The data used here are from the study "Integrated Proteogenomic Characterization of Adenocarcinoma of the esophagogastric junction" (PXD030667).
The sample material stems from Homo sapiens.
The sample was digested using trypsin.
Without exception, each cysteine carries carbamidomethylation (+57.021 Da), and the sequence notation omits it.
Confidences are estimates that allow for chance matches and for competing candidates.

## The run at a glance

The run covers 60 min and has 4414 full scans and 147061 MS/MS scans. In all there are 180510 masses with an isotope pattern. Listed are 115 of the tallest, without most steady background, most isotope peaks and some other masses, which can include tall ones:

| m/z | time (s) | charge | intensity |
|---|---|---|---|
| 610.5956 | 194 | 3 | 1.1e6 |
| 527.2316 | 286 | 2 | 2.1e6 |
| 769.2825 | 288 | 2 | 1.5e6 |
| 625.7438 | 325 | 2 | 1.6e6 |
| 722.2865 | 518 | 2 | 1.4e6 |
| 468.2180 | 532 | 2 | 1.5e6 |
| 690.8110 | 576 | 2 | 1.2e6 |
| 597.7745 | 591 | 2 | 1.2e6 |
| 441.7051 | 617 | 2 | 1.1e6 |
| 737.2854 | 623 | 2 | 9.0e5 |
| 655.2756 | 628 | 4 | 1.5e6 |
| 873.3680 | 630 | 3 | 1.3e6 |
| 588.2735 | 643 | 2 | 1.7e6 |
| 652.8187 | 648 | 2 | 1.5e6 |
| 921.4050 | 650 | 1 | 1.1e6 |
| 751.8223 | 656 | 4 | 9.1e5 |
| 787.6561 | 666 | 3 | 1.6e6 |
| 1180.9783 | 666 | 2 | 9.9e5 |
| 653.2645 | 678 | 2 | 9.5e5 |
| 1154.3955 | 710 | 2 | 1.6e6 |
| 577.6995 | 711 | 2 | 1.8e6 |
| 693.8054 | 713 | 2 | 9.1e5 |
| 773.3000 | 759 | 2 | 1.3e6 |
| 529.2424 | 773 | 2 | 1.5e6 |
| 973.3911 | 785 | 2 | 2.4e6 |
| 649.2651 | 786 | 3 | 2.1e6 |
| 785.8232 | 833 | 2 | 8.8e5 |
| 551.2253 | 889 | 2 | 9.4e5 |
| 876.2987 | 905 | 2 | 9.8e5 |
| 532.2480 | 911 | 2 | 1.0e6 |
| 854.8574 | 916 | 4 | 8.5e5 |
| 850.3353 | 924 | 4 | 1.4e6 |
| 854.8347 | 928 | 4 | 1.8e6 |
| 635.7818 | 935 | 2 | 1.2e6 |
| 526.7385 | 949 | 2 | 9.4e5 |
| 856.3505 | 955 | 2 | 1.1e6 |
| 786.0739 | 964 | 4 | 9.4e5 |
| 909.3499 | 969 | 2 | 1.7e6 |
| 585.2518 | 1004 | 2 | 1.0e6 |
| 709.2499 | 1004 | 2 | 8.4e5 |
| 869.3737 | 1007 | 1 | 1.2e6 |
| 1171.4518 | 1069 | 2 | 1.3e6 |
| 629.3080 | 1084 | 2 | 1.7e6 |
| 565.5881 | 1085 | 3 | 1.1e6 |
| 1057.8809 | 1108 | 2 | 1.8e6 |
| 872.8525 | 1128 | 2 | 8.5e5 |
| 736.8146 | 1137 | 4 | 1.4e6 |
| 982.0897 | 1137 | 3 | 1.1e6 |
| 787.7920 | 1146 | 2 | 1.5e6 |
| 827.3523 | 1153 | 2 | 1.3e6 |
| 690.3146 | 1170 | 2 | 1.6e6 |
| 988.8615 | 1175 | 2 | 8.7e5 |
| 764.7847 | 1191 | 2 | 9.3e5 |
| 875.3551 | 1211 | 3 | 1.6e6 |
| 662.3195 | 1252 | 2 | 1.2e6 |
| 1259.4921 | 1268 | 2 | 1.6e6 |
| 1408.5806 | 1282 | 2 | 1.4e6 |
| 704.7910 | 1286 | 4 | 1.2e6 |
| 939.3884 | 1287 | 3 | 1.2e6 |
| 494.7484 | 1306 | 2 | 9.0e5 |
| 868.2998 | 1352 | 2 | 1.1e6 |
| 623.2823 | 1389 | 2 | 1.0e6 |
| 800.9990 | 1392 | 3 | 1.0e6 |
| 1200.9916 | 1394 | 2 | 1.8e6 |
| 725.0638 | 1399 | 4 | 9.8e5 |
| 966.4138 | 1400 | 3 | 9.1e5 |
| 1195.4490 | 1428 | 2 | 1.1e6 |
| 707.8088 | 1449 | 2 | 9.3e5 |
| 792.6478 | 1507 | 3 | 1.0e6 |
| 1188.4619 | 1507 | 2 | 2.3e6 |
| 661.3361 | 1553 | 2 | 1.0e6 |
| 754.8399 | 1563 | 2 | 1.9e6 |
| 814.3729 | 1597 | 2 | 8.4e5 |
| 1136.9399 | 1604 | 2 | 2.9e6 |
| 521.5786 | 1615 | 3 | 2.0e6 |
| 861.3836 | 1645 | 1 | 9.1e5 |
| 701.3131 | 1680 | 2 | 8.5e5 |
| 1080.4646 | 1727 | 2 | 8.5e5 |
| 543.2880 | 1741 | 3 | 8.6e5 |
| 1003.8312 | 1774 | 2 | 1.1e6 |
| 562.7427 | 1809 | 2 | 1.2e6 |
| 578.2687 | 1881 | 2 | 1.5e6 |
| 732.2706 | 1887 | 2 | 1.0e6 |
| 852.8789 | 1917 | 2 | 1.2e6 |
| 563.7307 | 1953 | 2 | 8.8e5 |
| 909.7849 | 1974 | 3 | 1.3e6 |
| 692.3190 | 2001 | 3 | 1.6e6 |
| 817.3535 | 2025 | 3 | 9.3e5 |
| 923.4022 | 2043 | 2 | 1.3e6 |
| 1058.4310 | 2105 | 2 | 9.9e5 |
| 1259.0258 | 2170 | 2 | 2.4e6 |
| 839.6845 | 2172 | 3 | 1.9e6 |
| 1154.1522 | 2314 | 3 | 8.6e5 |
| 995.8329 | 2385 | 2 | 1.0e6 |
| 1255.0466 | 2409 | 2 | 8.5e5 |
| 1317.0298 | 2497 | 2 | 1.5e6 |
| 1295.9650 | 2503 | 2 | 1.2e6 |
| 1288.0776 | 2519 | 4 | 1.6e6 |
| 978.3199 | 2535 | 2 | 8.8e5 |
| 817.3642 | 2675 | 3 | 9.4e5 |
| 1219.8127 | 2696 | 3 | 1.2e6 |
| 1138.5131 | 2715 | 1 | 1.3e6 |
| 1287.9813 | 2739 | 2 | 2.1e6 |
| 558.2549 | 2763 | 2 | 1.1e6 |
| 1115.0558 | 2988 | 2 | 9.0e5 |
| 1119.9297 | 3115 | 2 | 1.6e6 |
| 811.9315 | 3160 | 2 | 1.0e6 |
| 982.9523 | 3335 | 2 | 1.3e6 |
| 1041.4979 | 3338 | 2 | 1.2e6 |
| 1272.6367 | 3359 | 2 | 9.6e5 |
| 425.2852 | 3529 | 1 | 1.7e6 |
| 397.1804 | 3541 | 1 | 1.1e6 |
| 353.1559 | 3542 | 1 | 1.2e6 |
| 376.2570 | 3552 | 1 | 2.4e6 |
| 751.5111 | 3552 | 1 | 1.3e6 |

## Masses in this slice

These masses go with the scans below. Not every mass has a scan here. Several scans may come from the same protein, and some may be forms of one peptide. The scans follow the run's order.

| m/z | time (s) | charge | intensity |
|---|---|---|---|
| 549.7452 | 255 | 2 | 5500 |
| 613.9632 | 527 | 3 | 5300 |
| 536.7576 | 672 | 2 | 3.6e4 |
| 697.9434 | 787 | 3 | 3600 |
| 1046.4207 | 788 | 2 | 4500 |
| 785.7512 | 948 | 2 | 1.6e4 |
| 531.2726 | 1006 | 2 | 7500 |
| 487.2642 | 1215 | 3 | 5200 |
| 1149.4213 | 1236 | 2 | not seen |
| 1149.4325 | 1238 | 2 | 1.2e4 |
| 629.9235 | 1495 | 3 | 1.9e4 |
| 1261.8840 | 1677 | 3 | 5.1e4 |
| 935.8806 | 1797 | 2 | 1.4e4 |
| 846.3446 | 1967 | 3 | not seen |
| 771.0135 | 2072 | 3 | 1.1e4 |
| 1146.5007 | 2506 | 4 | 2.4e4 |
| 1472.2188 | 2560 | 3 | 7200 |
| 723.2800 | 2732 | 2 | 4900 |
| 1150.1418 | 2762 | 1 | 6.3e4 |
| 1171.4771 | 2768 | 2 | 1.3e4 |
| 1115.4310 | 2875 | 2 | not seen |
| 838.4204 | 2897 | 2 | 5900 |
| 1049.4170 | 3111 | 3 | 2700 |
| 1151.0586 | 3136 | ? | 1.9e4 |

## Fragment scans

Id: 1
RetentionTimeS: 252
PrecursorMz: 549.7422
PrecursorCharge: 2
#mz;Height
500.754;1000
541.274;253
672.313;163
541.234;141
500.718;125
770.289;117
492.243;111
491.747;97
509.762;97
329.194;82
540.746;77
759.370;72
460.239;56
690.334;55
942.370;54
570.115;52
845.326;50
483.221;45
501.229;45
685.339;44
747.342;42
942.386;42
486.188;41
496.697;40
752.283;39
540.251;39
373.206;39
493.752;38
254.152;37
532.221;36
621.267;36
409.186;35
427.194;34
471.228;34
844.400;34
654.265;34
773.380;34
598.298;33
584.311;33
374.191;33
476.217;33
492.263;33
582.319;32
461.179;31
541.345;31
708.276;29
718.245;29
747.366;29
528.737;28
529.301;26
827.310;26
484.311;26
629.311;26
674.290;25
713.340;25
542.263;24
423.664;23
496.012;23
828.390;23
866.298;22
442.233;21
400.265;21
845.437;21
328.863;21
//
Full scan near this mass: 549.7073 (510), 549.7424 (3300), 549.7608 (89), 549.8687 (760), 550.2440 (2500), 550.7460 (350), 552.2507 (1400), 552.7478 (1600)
Candidate: RPHS[Phospho]PDGPR, very high
Source protein: GRB10-interacting GYF protein 2 (GIGYF2, Q6Y7W6)
Peak identities:
mz,ion
329.194,y3
541.274,y5
708.276,y6
845.326,y7
942.386,y8
770.289,b6
827.310,b7
427.194,y4-NH3
747.342,y7-H3PO4
844.400,y8-H3PO4
373.206,b3-H2O
374.191,b3-NH3
460.239,b4-H3PO4
672.313,b6-H3PO4
752.283,b6-H2O
500.754,precursor-H3PO4++
540.746,precursor-H2O++
541.234,precursor-NH3++

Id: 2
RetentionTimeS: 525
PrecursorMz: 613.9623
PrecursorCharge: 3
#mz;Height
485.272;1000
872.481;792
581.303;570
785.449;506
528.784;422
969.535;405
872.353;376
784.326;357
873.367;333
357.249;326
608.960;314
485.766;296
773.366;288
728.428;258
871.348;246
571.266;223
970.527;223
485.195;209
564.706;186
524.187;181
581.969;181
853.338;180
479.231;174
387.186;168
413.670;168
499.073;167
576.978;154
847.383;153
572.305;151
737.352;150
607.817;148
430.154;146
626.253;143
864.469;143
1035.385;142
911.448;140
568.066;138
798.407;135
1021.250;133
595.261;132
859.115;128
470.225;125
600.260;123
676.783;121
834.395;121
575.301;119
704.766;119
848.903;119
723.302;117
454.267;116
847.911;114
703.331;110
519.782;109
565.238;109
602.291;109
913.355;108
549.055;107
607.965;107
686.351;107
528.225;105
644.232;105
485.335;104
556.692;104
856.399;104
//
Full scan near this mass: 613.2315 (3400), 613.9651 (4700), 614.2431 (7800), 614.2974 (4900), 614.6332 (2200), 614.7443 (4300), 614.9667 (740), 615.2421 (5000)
Candidate: KKS[Phospho]DSASSPSGGADKPLK, moderate; alternatively KKSDS[Phospho]ASSPSGGADKPLK, very low
Source protein: Phospholipid-transporting ATPase ID (ATP8B2, P98198)
Peak identities (top candidate):
mz,ion
357.249,y3
485.335,y4
728.428,y7
785.449,y8
872.481,y9
969.535,y10
485.272,y10++
528.784,y11++
572.305,y12++
607.817,y13++
856.399,y17++
571.266,y17+++
626.253,b5
784.326,b7
871.348,b8
528.225,b10++
847.383,b17++
519.782,y11-H2O++
686.351,b7-H3PO4
773.366,b8-H3PO4
853.338,b8-H2O
387.186,b8-H3PO4++
479.231,b10-H3PO4++
798.407,b17-H3PO4++
581.303,precursor-H3PO4+++
607.965,precursor-H2O+++
454.267,int. DKPL
485.195,int. PSGGAD

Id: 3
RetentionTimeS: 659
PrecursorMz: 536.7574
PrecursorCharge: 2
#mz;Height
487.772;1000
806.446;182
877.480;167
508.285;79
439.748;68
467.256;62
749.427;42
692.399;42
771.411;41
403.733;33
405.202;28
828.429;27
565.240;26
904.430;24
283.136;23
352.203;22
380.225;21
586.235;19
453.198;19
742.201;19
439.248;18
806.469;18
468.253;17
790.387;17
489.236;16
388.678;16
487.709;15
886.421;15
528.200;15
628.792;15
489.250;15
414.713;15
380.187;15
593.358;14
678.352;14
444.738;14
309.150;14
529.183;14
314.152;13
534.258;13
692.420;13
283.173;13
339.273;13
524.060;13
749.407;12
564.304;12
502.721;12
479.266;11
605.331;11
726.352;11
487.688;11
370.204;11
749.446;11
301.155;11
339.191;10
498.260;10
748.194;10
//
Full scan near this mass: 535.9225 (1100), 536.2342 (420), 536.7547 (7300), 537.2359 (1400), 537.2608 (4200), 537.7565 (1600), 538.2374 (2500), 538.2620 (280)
Candidate: PAGGPKPPS[Phospho]GK, very high
Source protein: T-complex protein 1 subunit theta (CCT8, P50990)
Peak identities:
mz,ion
565.240,y5
790.387,y7
904.430,y9
283.136,b4
380.187,b5
508.285,b6
605.331,b7
370.204,y4-H3PO4
467.256,y5-H3PO4
692.399,y7-H3PO4
749.427,y8-H3PO4
806.446,y9-H3PO4
886.421,y9-H2O
403.733,y9-H3PO4++
877.480,y10-H3PO4
439.248,y10-H3PO4++
771.411,b9-H3PO4
828.429,b10-H3PO4
414.713,b10-H3PO4++
487.772,precursor-H3PO4++
283.173,int. GPK
380.225,int. GPKP

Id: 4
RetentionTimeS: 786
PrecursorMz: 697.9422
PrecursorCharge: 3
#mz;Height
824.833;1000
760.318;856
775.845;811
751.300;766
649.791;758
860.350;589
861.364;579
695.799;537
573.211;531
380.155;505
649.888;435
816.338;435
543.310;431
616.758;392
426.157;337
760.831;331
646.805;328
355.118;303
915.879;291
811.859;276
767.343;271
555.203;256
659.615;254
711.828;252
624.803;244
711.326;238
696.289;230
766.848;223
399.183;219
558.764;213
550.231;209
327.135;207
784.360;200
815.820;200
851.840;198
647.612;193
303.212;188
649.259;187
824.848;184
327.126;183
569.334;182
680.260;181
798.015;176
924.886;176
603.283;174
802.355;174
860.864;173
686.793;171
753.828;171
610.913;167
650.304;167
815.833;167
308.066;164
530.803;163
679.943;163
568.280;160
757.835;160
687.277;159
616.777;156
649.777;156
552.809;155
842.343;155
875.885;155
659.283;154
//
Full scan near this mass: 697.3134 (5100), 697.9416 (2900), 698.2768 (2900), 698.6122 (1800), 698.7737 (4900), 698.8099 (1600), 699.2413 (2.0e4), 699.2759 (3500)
Candidate: EGGEAEESATDTTS[Phospho]ETNKR, very low; alternatively EGGEAEESATDT[Phospho]TSETNKR, very low; alternatively EGGEAEESATDTT[Phospho]SETNKR, very low; alternatively EGGEAEESAT[Phospho]DTTSETNKR, very low
Source protein: Phosphoprotein associated with glycosphingolipid-enriched microdomains 1 (PAG1, Q9NWQ8), if the peptide is right
Peak identities (top candidate):
mz,ion
303.212,y2
616.758,y10++
695.799,y12++
760.318,y13++
824.833,y14++
860.350,y15++
924.886,y16++
573.211,b6
603.283,y11-H3PO4++
646.805,y12-H3PO4++
686.793,y12-H2O++
687.277,y12-NH3++
711.326,y13-H3PO4++
751.300,y13-H2O++
775.845,y14-H3PO4++
815.833,y14-H2O++
851.840,y15-NH3++
875.885,y16-H3PO4++
915.879,y16-H2O++
355.118,b4-H2O
426.157,b5-H2O
555.203,b6-H2O
711.828,y13-H3PO4++ M+1

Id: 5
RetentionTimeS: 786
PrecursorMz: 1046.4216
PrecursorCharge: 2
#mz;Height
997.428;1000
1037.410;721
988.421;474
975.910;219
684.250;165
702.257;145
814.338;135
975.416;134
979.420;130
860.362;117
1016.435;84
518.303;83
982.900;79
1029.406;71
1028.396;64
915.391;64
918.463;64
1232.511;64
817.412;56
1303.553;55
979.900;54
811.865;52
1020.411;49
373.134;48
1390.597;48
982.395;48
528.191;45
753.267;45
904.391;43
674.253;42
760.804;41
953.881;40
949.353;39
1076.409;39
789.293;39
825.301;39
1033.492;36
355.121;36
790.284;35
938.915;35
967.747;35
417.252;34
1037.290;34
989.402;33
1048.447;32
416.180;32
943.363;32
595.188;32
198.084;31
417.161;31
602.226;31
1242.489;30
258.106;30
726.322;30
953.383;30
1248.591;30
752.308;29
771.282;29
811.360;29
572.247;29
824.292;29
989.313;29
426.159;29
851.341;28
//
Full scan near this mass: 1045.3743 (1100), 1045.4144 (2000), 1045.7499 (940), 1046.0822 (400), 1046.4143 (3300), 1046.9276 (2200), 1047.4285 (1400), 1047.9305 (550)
Candidate: EGGEAEESATDTTS[Phospho]ETNKR, moderate; alternatively EGGEAEESATDTT[Phospho]SETNKR, very low; alternatively EGGEAEESATDTTSET[Phospho]NKR, very low
Source protein: Phosphoprotein associated with glycosphingolipid-enriched microdomains 1 (PAG1, Q9NWQ8)
Peak identities (top candidate):
mz,ion
417.252,y3
518.303,y4
814.338,y6
915.391,y7
1016.435,y8
1232.511,y10
1303.553,y11
1390.597,y12
860.362,y15++
953.383,y17++
373.134,b4
702.257,b7
789.293,b8
1076.409,b11
817.412,y7-H3PO4
918.463,y8-H3PO4
1033.492,y9-H3PO4
811.360,y15-H3PO4++
851.341,y15-H2O++
904.391,y17-H3PO4++
355.121,b4-H2O
426.159,b5-H2O
684.250,b7-H2O
771.282,b8-H2O
943.363,b10-H2O
997.428,precursor-H3PO4++
1037.410,precursor-H2O++
258.106,int. GEA
417.161,int. AEES
811.865,y15-H3PO4++ M+1
953.881,y17++ M+1

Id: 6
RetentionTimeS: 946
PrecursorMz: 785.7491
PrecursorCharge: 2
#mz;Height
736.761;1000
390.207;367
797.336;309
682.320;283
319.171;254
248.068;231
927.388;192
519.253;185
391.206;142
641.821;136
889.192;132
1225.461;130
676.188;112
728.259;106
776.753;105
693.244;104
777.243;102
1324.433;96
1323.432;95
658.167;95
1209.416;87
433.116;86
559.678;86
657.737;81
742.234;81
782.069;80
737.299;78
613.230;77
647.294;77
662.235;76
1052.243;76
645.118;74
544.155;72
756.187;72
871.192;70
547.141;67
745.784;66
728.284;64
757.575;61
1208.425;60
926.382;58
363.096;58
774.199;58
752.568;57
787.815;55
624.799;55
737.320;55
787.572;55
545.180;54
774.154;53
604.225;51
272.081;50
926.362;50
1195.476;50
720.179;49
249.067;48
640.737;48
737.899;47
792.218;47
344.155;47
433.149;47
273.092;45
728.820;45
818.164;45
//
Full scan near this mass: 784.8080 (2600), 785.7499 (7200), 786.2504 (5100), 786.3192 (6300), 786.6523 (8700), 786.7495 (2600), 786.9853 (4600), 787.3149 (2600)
Candidate: SCDS[Phospho]DEDYEASGR, very high
Source protein: Pleckstrin homology domain-containing family H member 2 (PLEKHH2, Q8IVE3)
Peak identities:
mz,ion
319.171,y3
390.207,y4
519.253,y5
682.320,y6
797.336,y7
926.382,y8
1208.425,y10
1323.432,y11
662.235,y11++
742.234,y12++
248.068,b2
363.096,b3
645.118,b5
774.154,b6
889.192,b7
1052.243,b8
1225.461,y11-H3PO4
613.230,y11-H3PO4++
693.244,y12-H3PO4++
547.141,b5-H3PO4
676.188,b6-H3PO4
871.192,b7-H2O
736.761,precursor-H3PO4++
776.753,precursor-H2O++
777.243,precursor-NH3++
1324.433,y11 M+1

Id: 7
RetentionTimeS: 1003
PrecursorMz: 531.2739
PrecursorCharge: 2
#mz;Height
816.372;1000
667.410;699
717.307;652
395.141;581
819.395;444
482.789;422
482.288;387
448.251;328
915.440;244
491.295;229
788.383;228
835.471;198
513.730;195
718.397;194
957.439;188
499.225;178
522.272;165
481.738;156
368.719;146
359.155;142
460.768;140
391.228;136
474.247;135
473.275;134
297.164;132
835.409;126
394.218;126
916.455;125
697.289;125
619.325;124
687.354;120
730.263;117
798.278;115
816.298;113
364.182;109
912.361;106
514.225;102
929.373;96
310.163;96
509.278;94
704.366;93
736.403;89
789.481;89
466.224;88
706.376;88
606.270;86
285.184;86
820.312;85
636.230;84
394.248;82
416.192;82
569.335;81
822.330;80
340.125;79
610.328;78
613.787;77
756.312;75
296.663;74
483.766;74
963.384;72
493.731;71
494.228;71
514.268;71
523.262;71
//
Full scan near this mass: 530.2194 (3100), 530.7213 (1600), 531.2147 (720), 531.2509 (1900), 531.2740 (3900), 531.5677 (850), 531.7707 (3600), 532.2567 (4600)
Candidate: ARS[Phospho]PPQVVK, very high
Source protein: Pleckstrin homology domain-containing family H member 2 (PLEKHH2, Q8IVE3)
Peak identities:
mz,ion
667.410,y6
395.141,b3
717.307,b6
359.155,b6++
816.372,b7
915.440,b8
368.719,y7-H3PO4++
297.164,b3-H3PO4
394.218,b4-H3PO4
619.325,b6-H3PO4
718.397,b7-H3PO4
788.383,a7
482.288,precursor-H3PO4++
522.272,precursor-H2O++
482.789,precursor-H3PO4++ M+1

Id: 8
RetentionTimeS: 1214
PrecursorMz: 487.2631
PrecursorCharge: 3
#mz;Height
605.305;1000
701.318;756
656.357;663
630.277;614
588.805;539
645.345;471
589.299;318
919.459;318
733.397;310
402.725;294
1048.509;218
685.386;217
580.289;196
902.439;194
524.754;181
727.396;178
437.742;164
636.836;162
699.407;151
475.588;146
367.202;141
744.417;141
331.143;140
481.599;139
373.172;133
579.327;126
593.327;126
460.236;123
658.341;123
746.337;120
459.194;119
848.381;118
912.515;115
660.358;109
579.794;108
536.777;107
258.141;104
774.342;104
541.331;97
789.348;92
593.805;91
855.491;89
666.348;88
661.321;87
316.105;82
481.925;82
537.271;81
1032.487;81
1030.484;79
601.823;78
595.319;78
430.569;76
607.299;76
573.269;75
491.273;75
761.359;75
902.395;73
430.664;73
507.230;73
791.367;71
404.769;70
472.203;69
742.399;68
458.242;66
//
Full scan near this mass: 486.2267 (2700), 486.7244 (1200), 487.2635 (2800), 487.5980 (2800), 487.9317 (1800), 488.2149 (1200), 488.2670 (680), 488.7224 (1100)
Candidate: GLLKEDAKGCLQK, very high
Source protein: Laminin subunit alpha-2 (LAMA2, P24043)
Peak identities:
mz,ion
605.305,y5
733.397,y6
367.202,y6++
402.725,y7++
919.459,y8
460.236,y8++
1048.509,y9
524.754,y9++
588.805,y10++
645.345,y11++
430.569,y11+++
541.331,b5
656.357,b6
727.396,b7
855.491,b8
912.515,b9
536.777,b10++
593.327,b11++
258.141,y2-NH3
902.439,y8-NH3
1030.484,y9-H2O
579.794,y10-H2O++
580.289,y10-NH3++
636.836,y11-NH3++
481.599,precursor-NH3+++
331.143,int. GCL
373.172,int. KED

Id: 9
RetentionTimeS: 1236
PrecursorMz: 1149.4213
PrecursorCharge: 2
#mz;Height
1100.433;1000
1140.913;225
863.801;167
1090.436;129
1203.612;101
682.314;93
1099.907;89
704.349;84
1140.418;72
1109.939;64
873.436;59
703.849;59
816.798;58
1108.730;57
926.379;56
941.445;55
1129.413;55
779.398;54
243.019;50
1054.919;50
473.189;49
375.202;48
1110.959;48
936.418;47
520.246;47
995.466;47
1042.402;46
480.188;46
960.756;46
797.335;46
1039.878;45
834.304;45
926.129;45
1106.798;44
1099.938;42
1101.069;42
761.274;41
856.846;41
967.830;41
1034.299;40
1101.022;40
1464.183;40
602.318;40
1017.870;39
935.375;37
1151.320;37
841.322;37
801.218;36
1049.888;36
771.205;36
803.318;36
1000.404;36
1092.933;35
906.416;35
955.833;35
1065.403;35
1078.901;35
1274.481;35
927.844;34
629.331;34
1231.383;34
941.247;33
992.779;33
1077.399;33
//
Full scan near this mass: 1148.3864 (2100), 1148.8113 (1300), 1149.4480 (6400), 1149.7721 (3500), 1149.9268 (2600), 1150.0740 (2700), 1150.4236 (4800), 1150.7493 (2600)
Against scan 6, the neutral mass is about 727.34 Da heavier. The peaks in common include that scan's y6, y7 and y8. Moved by the same mass: scan 6's b3 to 1090.436 (b9 here).
Candidate: VEEVDRSCDS[Phospho]DEDYEASGR, high
Source protein: Pleckstrin homology domain-containing family H member 2 (PLEKHH2, Q8IVE3)
Peak identities:
mz,ion
682.314,y6
797.335,y7
926.379,y8
863.801,y14++
1099.907,y18++
1090.436,b9
1274.481,b11-H3PO4
841.322,b14-H3PO4++
1100.433,precursor-H3PO4++
1140.418,precursor-H2O++
1140.913,precursor-NH3++
473.189,int. EEVD

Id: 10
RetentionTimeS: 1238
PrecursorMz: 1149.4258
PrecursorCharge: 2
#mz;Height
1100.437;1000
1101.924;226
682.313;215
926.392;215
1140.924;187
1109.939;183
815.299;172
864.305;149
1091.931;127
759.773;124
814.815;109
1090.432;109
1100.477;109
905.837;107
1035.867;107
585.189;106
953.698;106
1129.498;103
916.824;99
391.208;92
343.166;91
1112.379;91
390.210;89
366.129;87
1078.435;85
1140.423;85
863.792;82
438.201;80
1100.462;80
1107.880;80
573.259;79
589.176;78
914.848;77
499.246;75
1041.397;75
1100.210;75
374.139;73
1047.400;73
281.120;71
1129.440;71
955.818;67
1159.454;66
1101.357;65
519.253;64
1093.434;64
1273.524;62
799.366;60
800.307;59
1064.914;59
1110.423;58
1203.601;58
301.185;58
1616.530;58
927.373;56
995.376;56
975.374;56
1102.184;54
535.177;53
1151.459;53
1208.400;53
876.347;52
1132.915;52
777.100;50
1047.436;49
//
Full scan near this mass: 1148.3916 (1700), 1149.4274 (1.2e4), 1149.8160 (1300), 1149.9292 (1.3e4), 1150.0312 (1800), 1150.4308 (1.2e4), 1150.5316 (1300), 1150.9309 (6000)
The same precursor as scan 9 and at about the same time. Shared peaks include that scan's b9, y6, y8 and y14++.
Candidate: VEEVDRSCDS[Phospho]DEDYEASGR, high
Source protein: Pleckstrin homology domain-containing family H member 2 (PLEKHH2, Q8IVE3)
Peak identities:
mz,ion
390.210,y4
519.253,y5
682.313,y6
926.392,y8
1041.397,y9
1208.400,y10
863.792,y14++
1090.432,b9
1616.530,b13
1110.423,y10-H3PO4
814.815,y14-H3PO4++
1159.454,b10-H3PO4
759.773,b13-H3PO4++
905.837,b15-H3PO4++
1100.437,precursor-H3PO4++
1140.423,precursor-H2O++
1140.924,precursor-NH3++

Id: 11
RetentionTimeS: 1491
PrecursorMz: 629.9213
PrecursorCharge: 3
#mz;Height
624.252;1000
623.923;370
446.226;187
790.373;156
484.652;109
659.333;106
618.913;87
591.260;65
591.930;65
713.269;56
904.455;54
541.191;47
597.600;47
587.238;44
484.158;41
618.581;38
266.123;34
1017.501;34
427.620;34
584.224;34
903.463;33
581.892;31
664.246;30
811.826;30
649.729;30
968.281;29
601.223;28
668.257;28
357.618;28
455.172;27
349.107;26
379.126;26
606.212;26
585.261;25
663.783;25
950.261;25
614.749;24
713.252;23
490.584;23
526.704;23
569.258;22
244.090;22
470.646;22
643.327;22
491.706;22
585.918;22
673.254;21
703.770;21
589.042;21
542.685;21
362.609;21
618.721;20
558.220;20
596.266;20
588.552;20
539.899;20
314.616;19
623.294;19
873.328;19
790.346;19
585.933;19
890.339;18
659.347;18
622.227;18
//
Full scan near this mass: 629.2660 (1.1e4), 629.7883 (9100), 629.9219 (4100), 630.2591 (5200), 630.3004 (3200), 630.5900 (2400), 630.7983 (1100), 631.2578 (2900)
Candidate: QHS[Phospho]GDHENLMNVPSDK, high
Source protein: Phosphoprotein associated with glycosphingolipid-enriched microdomains 1 (PAG1, Q9NWQ8)
Peak identities:
mz,ion
446.226,y4
659.333,y6
790.373,y7
903.463,y8
1017.501,y9
811.826,y14++
587.238,y15+++
266.123,b2
362.609,b6-H2O++
968.281,b8-NH3
484.158,b8-H2O++
541.191,b9-NH3++
606.212,b10-H2O++
713.269,b12-NH3++
623.923,precursor-H2O+++
624.252,precursor-NH3+++
244.090,int. EN

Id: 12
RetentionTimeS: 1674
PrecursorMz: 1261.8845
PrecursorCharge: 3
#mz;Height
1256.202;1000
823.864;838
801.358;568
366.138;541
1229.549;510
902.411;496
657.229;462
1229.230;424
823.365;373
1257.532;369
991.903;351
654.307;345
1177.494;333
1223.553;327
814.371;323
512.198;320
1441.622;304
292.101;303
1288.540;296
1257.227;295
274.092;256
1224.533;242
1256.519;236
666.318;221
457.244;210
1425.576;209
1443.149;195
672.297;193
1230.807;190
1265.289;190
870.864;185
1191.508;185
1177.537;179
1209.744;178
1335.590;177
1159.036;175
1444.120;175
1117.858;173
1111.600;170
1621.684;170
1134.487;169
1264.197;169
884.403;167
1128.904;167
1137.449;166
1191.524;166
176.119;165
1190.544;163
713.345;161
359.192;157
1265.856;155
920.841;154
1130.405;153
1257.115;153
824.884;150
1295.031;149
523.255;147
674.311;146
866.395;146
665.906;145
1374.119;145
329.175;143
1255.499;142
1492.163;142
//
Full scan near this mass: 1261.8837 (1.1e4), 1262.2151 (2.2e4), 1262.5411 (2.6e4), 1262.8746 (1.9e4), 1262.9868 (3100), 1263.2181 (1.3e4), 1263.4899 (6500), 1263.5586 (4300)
Candidate: VGVEASEETPQTSSSSARPGTPSDHQS[Phospho]QEASQFER, very low; alternatively VGVEASEETPQTSSSSARPGT[Phospho]PSDHQSQEASQFER, very low; alternatively VGVEASEETPQTSSSS[Phospho]ARPGTPSDHQSQEASQFER, very low; alternatively VGVEASEETPQTSSS[Phospho]SARPGTPSDHQSQEASQFER, very low
Source protein: GRB10-interacting GYF protein 2 (GIGYF2, Q6Y7W6), if the peptide is right
Peak identities (top candidate):
mz,ion
666.318,y5
866.395,y7
1191.508,y21++
1441.622,y26++
1492.163,y27++
801.358,b8
902.411,b9
1191.524,y10-H3PO4
814.371,y14-H3PO4++
1229.549,y23-H3PO4++
1443.149,y27-H3PO4++
654.307,b7-H2O
884.403,b9-H2O
1229.230,precursor-H3PO4+++
1256.202,precursor-NH3+++

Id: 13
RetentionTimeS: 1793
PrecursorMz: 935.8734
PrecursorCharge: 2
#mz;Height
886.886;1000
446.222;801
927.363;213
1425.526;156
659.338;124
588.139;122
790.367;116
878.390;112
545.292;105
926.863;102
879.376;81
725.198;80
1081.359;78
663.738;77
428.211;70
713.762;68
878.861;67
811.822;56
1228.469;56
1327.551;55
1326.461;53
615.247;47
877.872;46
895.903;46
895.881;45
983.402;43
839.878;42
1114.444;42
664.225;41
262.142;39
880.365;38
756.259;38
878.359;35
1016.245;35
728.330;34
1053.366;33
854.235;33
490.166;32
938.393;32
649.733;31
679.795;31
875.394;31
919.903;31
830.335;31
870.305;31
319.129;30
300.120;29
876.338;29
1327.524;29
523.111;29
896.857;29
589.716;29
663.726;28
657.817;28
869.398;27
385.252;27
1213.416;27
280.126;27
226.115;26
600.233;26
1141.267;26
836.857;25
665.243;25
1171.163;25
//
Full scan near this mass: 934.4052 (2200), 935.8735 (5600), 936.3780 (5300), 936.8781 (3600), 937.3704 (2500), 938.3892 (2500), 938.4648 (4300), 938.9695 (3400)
Against scan 11, this peptide measures about 17.01 Da lighter. The peaks in common include that scan's y4, y6, y7 and y14++.
Candidate: [Gln->pyro-Glu]-QHS[Phospho]GDHENLMNVPSDK, very high
Source protein: Phosphoprotein associated with glycosphingolipid-enriched microdomains 1 (PAG1, Q9NWQ8)
Peak identities:
mz,ion
262.142,y2
446.222,y4
545.292,y5
659.338,y6
790.367,y7
728.330,y13++
811.822,y14++
880.365,y15++
588.139,b5
725.198,b6
854.235,b7
1081.359,b9
1326.461,b11
663.738,b11++
1425.526,b12
428.211,y4-H2O
490.166,b5-H3PO4
756.259,b7-H3PO4
870.305,b8-H3PO4
983.402,b9-H3PO4
1114.444,b10-H3PO4
1228.469,b11-H3PO4
1327.551,b12-H3PO4
886.886,precursor-H3PO4++
926.863,precursor-H2O++
927.363,precursor-NH3++
300.120,int. PSD

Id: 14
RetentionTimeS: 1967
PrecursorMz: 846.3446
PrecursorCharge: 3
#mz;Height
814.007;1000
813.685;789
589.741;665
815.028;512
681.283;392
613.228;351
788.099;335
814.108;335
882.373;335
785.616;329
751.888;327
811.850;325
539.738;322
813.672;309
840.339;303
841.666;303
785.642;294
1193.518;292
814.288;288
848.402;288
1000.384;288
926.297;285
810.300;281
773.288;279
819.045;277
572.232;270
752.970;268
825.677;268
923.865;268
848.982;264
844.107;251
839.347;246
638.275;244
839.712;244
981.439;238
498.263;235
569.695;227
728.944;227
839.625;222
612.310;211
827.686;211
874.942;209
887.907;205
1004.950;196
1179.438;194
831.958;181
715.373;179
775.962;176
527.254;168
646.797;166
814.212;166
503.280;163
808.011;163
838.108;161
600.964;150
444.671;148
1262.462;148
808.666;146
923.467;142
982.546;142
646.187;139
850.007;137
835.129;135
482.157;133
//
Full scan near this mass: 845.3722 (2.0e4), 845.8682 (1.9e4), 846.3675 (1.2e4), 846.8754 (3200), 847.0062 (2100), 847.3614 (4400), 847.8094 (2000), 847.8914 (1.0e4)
Candidate: [Gln->pyro-Glu]-QHSGDHENLM[Oxidation]NVPS[Phospho]DKEMFSR, very low; alternatively [Gln->pyro-Glu]-QHSGDHENLM[Oxidation]NVPSDKEMFS[Phospho]R, very low
Source protein: Phosphoprotein associated with glycosphingolipid-enriched microdomains 1 (PAG1, Q9NWQ8), if the peptide is right
Peak identities (top candidate):
mz,ion
638.275,y10++
882.373,y14++
444.671,b8++
1262.462,b11
681.283,b12++
981.439,y8-H3PO4
813.685,precursor-H3PO4+++
840.339,precursor-H2O+++

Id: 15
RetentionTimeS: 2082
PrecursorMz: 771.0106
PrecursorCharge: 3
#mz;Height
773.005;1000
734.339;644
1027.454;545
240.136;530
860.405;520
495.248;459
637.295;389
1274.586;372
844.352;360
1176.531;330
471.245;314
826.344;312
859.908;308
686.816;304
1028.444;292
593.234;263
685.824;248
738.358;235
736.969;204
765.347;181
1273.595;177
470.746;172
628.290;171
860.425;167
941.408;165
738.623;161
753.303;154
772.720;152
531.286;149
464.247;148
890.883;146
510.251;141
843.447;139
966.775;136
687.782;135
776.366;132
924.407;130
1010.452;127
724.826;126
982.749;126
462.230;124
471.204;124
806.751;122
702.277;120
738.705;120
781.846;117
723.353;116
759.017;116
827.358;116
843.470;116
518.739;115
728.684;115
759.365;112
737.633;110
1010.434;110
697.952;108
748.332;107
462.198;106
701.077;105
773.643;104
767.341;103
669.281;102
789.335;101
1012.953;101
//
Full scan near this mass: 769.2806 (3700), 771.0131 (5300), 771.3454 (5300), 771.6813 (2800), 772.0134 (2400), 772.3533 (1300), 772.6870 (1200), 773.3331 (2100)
Candidate: EKPGT[Phospho]PPGPPPPDTNSMELGGR, high
Peak identities:
mz,ion
531.286,y5
1176.531,y11
1273.595,y12
637.295,y12++
685.824,y13++
734.339,y14++
859.908,y17++
1027.454,y20++
593.234,b5
844.352,b8
941.408,b9
471.204,b9++
724.826,b14++
781.846,b15++
890.883,b17++
628.290,y12-H2O++
240.136,b2-H2O
495.248,b5-H3PO4
826.344,b8-H2O
843.447,b9-H3PO4
462.198,b9-H2O++
470.746,b10-H3PO4++
776.366,b16-H3PO4++
738.358,precursor-H3PO4+++
765.347,precursor-NH3+++
860.405,y17++ M+1

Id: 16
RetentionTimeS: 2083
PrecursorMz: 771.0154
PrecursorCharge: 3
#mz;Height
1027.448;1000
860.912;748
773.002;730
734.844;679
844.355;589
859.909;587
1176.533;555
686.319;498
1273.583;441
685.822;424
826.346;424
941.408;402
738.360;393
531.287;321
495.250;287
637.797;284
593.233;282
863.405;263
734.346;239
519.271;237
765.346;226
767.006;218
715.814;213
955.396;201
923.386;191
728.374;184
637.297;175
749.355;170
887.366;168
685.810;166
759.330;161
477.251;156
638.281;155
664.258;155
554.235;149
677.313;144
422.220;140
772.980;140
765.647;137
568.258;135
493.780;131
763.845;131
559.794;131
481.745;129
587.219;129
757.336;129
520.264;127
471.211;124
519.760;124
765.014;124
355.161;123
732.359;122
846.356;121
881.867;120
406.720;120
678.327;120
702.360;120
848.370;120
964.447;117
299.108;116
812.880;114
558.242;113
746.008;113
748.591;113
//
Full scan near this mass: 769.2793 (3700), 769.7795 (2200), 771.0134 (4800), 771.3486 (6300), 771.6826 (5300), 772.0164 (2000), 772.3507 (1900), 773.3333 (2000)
The same precursor as scan 15 and at about the same time. Recurring here: that scan's y5, y11, y12, y12++, y13++, y14++, y17++ and y20++.
Candidate: EKPGT[Phospho]PPGPPPPDTNSMELGGR, high
Peak identities:
mz,ion
531.287,y5
749.355,y7
863.405,y8
964.447,y9
1176.533,y11
1273.583,y12
637.297,y12++
685.822,y13++
734.346,y14++
859.909,y17++
1027.448,y20++
593.233,b5
844.355,b8
941.408,b9
471.211,b9++
568.258,b11++
955.396,b18++
677.313,y13-NH3++
495.250,b5-H3PO4
826.346,b8-H2O
923.386,b9-H2O
422.220,b9-H3PO4++
519.271,b11-H3PO4++
715.814,b14-H2O++
881.867,b17-H2O++
738.360,precursor-H3PO4+++
765.014,precursor-H2O+++
765.346,precursor-NH3+++
587.219,int. PGT[Phospho]PPG
686.319,y13++ M+1

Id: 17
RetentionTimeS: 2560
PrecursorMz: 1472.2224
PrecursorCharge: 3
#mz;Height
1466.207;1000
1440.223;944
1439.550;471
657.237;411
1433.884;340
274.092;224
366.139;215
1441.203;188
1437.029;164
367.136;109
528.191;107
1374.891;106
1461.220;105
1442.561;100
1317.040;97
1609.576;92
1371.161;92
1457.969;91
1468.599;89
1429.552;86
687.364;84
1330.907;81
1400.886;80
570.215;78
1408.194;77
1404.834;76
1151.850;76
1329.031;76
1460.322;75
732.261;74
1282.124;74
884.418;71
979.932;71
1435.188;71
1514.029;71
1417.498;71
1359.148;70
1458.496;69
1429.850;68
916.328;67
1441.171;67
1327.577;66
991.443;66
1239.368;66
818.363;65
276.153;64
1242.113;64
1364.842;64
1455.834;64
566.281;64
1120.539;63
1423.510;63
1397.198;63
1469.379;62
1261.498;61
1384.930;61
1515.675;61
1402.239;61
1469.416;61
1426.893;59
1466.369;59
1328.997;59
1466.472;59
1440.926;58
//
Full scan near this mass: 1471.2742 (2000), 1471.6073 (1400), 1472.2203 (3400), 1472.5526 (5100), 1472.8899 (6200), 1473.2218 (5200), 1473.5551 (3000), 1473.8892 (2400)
Candidate: EPIPEEQEMDFRPVDEGEECS[Phospho]DS[Phospho]EGS[Phospho]HNEEAKEPDK, very low
Source protein: GRB10-interacting GYF protein 2 (GIGYF2, Q6Y7W6), if the peptide is right
Peak identities:
mz,ion
687.364,y6
916.328,y15++
1359.148,y33+++
566.281,b5
1327.577,b11-H2O
991.443,b17-NH3++
1439.550,precursor-H3PO4+++
1466.207,precursor-H2O+++

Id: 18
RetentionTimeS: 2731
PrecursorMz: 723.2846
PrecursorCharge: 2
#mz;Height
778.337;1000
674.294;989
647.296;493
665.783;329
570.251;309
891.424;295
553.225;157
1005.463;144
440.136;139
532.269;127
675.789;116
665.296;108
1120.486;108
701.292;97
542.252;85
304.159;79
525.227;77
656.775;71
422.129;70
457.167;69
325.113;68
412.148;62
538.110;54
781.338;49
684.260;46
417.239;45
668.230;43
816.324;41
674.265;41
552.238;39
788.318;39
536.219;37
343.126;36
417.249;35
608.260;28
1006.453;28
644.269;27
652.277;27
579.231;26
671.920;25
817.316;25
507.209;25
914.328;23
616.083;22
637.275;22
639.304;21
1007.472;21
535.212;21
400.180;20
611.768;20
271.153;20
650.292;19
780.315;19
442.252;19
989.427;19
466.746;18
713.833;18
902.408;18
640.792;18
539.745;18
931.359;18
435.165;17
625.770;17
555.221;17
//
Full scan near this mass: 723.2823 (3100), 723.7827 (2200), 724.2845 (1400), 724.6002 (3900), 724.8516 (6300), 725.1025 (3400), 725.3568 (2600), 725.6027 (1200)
Candidate: GS[Phospho]TDNLMDDIER, moderate; alternatively GST[Phospho]DNLMDDIER, very low
Source protein: T-complex protein 1 subunit theta (CCT8, P50990)
Peak identities (top candidate):
mz,ion
304.159,y2
417.249,y3
532.269,y4
647.296,y5
778.337,y6
891.424,y7
1005.463,y8
1120.486,y9
668.230,b6
552.238,y9-NH3++
343.126,b4-H3PO4
457.167,b5-H3PO4
538.110,b5-NH3
570.251,b6-H3PO4
701.292,b7-H3PO4
816.324,b8-H3PO4
931.359,b9-H3PO4
674.294,precursor-H3PO4++

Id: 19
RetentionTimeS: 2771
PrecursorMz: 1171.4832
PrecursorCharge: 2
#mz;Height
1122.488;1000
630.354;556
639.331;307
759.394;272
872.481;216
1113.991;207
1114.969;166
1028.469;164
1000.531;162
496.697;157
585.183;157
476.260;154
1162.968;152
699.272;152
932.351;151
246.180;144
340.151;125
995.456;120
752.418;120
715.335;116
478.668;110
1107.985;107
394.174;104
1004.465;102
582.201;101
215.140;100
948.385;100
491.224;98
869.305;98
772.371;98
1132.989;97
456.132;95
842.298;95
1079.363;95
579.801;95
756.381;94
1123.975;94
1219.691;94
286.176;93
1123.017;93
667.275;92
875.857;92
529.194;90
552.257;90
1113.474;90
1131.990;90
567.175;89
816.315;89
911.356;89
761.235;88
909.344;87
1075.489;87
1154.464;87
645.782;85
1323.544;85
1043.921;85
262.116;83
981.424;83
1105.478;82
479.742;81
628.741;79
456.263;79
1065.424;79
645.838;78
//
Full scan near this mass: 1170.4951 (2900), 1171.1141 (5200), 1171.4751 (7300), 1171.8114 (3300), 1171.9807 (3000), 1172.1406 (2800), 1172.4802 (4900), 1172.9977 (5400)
Candidate: KDSSS[Phospho]QENMVEDCLYETVK, very low; alternatively KDS[Phospho]SSQENMVEDCLYETVK, very low; alternatively KDSS[Phospho]SQENMVEDCLYETVK, very low
Source protein: Phosphoprotein associated with glycosphingolipid-enriched microdomains 1 (PAG1, Q9NWQ8), if the peptide is right
Peak identities (top candidate):
mz,ion
246.180,y2
476.260,y4
639.331,y5
752.418,y6
585.183,b5
842.298,b7
567.175,b5-H2O
1122.488,precursor-H3PO4++
1162.968,precursor-NH3++

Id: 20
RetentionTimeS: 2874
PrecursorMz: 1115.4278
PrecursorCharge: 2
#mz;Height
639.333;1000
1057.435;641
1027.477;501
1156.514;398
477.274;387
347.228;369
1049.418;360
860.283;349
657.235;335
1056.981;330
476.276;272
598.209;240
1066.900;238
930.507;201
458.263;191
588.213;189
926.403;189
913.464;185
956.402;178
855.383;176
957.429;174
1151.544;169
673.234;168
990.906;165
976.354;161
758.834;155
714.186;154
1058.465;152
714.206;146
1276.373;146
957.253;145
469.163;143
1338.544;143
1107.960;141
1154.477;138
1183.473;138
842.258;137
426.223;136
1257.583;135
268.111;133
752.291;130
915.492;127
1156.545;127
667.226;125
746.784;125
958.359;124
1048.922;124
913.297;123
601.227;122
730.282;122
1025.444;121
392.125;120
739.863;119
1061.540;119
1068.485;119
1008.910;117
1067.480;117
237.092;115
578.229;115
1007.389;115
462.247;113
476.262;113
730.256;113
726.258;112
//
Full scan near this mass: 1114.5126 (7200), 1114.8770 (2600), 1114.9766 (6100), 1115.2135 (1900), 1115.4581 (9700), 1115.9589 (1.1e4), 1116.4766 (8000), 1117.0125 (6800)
Candidate: DSSS[Phospho]QENM[Oxidation]VEDCLYETVK, low; alternatively DSS[Phospho]SQENM[Oxidation]VEDCLYETVK, very low; alternatively DS[Phospho]SSQENM[Oxidation]VEDCLYETVK, very low
Source protein: Phosphoprotein associated with glycosphingolipid-enriched microdomains 1 (PAG1, Q9NWQ8)
Peak identities (top candidate):
mz,ion
347.228,y3
476.276,y4
639.333,y5
1027.477,y8
1156.514,y9
758.834,y12++
714.206,b6
458.263,y4-H2O
1048.922,y17-H2O++
1049.418,y17-NH3++
730.256,b7-H3PO4
957.253,b8-H2O
976.354,b9-H3PO4

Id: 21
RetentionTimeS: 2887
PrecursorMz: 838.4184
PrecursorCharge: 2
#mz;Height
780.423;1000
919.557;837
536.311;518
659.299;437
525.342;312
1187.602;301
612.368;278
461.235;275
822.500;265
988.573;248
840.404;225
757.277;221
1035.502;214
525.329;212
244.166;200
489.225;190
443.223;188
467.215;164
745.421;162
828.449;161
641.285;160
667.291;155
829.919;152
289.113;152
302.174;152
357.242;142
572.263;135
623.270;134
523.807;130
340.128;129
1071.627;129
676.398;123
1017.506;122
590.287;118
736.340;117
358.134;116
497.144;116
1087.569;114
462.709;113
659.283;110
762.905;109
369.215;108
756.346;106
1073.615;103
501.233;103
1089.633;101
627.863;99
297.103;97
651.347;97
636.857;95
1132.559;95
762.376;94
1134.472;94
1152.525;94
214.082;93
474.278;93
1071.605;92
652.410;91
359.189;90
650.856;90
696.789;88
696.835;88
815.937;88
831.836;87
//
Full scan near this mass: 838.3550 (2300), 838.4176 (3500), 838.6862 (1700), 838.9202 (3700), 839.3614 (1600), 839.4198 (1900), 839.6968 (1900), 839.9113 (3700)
Candidate: SSGGSITS[Phospho]PPLSPALPK, high; alternatively SSGGSIT[Phospho]SPPLSPALPK, very low
Source protein: GRB10-interacting GYF protein 2 (GIGYF2, Q6Y7W6)
Peak identities (top candidate):
mz,ion
244.166,y2
525.342,y5
612.368,y6
822.500,y8
919.557,y9
1187.602,y11
650.856,y12++
289.113,b4
489.225,b6
590.287,b7
757.277,b8
988.573,y10-H3PO4
1089.633,y11-H3PO4
214.082,b3-H2O
358.134,b5-H2O
572.263,b7-H2O
659.299,b8-H3PO4
756.346,b9-H3PO4
461.235,a6
829.919,precursor-NH3++
359.189,int. GSIT
369.215,int. LSPA

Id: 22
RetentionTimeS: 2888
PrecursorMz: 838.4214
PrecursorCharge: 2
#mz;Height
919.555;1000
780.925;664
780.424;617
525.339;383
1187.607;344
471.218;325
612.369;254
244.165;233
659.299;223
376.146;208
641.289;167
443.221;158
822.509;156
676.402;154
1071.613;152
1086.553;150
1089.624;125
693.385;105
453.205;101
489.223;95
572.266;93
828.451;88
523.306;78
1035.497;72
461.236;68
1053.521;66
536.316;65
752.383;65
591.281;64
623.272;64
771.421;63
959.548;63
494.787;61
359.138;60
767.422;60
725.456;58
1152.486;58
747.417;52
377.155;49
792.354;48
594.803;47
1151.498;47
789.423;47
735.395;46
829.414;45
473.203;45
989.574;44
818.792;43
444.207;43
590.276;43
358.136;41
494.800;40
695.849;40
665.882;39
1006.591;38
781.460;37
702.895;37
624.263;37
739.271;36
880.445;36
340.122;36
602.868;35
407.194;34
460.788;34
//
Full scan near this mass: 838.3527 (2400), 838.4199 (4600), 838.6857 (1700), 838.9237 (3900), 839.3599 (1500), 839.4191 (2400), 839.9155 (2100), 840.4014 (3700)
The same precursor as scan 21 and at about the same time. The peaks in common include scan 21's b6, b7, y2, y5, y6, y8, y9 and y11.
Candidate: SSGGSITS[Phospho]PPLSPALPK, very high
Source protein: GRB10-interacting GYF protein 2 (GIGYF2, Q6Y7W6)
Peak identities:
mz,ion
244.165,y2
525.339,y5
612.369,y6
725.456,y7
822.509,y8
919.555,y9
1086.553,y10
1187.607,y11
376.146,b5
489.223,b6
590.276,b7
1151.498,b12
494.800,y10-H3PO4++
1089.624,y11-H3PO4
358.136,b5-H2O
471.218,b6-H2O
572.266,b7-H2O
659.299,b8-H3PO4
739.271,b8-H2O
1053.521,b12-H3PO4
461.236,a6
789.423,precursor-H3PO4++
829.414,precursor-H2O++

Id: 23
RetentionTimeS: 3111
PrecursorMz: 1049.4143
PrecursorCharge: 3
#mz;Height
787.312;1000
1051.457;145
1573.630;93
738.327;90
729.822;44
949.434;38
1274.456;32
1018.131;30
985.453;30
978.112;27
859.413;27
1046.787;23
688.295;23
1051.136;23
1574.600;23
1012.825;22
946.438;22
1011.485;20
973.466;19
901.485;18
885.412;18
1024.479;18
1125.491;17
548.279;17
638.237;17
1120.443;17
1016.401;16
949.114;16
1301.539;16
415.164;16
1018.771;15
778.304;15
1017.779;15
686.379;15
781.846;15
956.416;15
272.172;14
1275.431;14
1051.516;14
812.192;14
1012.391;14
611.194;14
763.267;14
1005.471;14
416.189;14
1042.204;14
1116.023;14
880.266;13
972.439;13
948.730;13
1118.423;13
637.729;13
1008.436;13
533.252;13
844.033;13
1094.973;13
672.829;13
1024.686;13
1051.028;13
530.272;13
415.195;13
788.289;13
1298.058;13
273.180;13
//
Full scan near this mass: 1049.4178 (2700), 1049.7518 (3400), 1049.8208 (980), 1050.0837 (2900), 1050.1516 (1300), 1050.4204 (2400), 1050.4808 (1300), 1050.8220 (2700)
Candidate: no peptide assigned

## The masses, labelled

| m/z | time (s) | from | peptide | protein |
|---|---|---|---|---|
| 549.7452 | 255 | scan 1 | RPHS[Phospho]PDGPR | GIGYF2 |
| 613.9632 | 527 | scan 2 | KKS[Phospho]DSASSPSGGADKPLK (site uncertain) | ATP8B2 |
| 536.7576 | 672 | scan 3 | PAGGPKPPS[Phospho]GK | CCT8 |
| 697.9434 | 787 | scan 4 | EGGEAEESATDTTS[Phospho]ETNKR (only a guess) | PAG1, if the peptide is right |
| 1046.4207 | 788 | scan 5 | EGGEAEESATDTTS[Phospho]ETNKR (site uncertain) | PAG1 |
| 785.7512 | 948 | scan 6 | SCDS[Phospho]DEDYEASGR | PLEKHH2 |
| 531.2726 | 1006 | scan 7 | ARS[Phospho]PPQVVK | PLEKHH2 |
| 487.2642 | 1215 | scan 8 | GLLKEDAKGCLQK | LAMA2 |
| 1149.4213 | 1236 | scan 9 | VEEVDRSCDS[Phospho]DEDYEASGR | PLEKHH2 |
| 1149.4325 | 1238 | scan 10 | VEEVDRSCDS[Phospho]DEDYEASGR | PLEKHH2 |
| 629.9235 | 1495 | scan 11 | QHS[Phospho]GDHENLMNVPSDK | PAG1 |
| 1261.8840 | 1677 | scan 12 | VGVEASEETPQTSSSSARPGTPSDHQS[Phospho]QEASQFER (only a guess) | GIGYF2, if the peptide is right |
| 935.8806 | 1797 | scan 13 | [Gln->pyro-Glu]-QHS[Phospho]GDHENLMNVPSDK | PAG1 |
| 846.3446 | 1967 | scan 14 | [Gln->pyro-Glu]-QHSGDHENLM[Oxidation]NVPS[Phospho]DKEMFSR (only a guess) | PAG1, if the peptide is right |
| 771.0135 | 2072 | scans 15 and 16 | EKPGT[Phospho]PPGPPPPDTNSMELGGR | - |
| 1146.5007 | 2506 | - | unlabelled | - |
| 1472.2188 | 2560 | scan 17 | EPIPEEQEMDFRPVDEGEECS[Phospho]DS[Phospho]EGS[Phospho]HNEEAKEPDK (only a guess) | GIGYF2, if the peptide is right |
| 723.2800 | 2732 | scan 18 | GS[Phospho]TDNLMDDIER (site uncertain) | CCT8 |
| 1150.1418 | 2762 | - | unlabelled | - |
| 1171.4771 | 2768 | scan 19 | KDSSS[Phospho]QENMVEDCLYETVK (only a guess) | PAG1, if the peptide is right |
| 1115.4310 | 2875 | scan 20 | DSSS[Phospho]QENM[Oxidation]VEDCLYETVK (site uncertain) | PAG1 |
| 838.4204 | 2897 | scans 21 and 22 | SSGGSITS[Phospho]PPLSPALPK | GIGYF2 |
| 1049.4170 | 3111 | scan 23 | unlabelled | - |
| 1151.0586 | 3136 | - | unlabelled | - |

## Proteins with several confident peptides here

- Scans 1, 21 and 22: 2 peptides of GRB10-interacting GYF protein 2 (GIGYF2, Q6Y7W6). These scans cover residues 19-35 and 233-241 of its 1299 residues. Scans 12 and 17 may belong here too.
- Scans 3 and 18: 2 peptides of T-complex protein 1 subunit theta (CCT8, P50990). These scans cover residues 379-390 and 529-539 of its 548 residues.
- Scans 5, 11, 13 and 20: 3 peptides of Phosphoprotein associated with glycosphingolipid-enriched microdomains 1 (PAG1, Q9NWQ8). These scans cover residues 48-63, 168-185 and 275-293 of its 432 residues. Scans 4, 14 and 19 may belong here too.
- Scans 6, 7, 9 and 10: 3 peptides of Pleckstrin homology domain-containing family H member 2 (PLEKHH2, Q8IVE3). These scans cover residues 200-208 and 860-878 of its 1493 residues.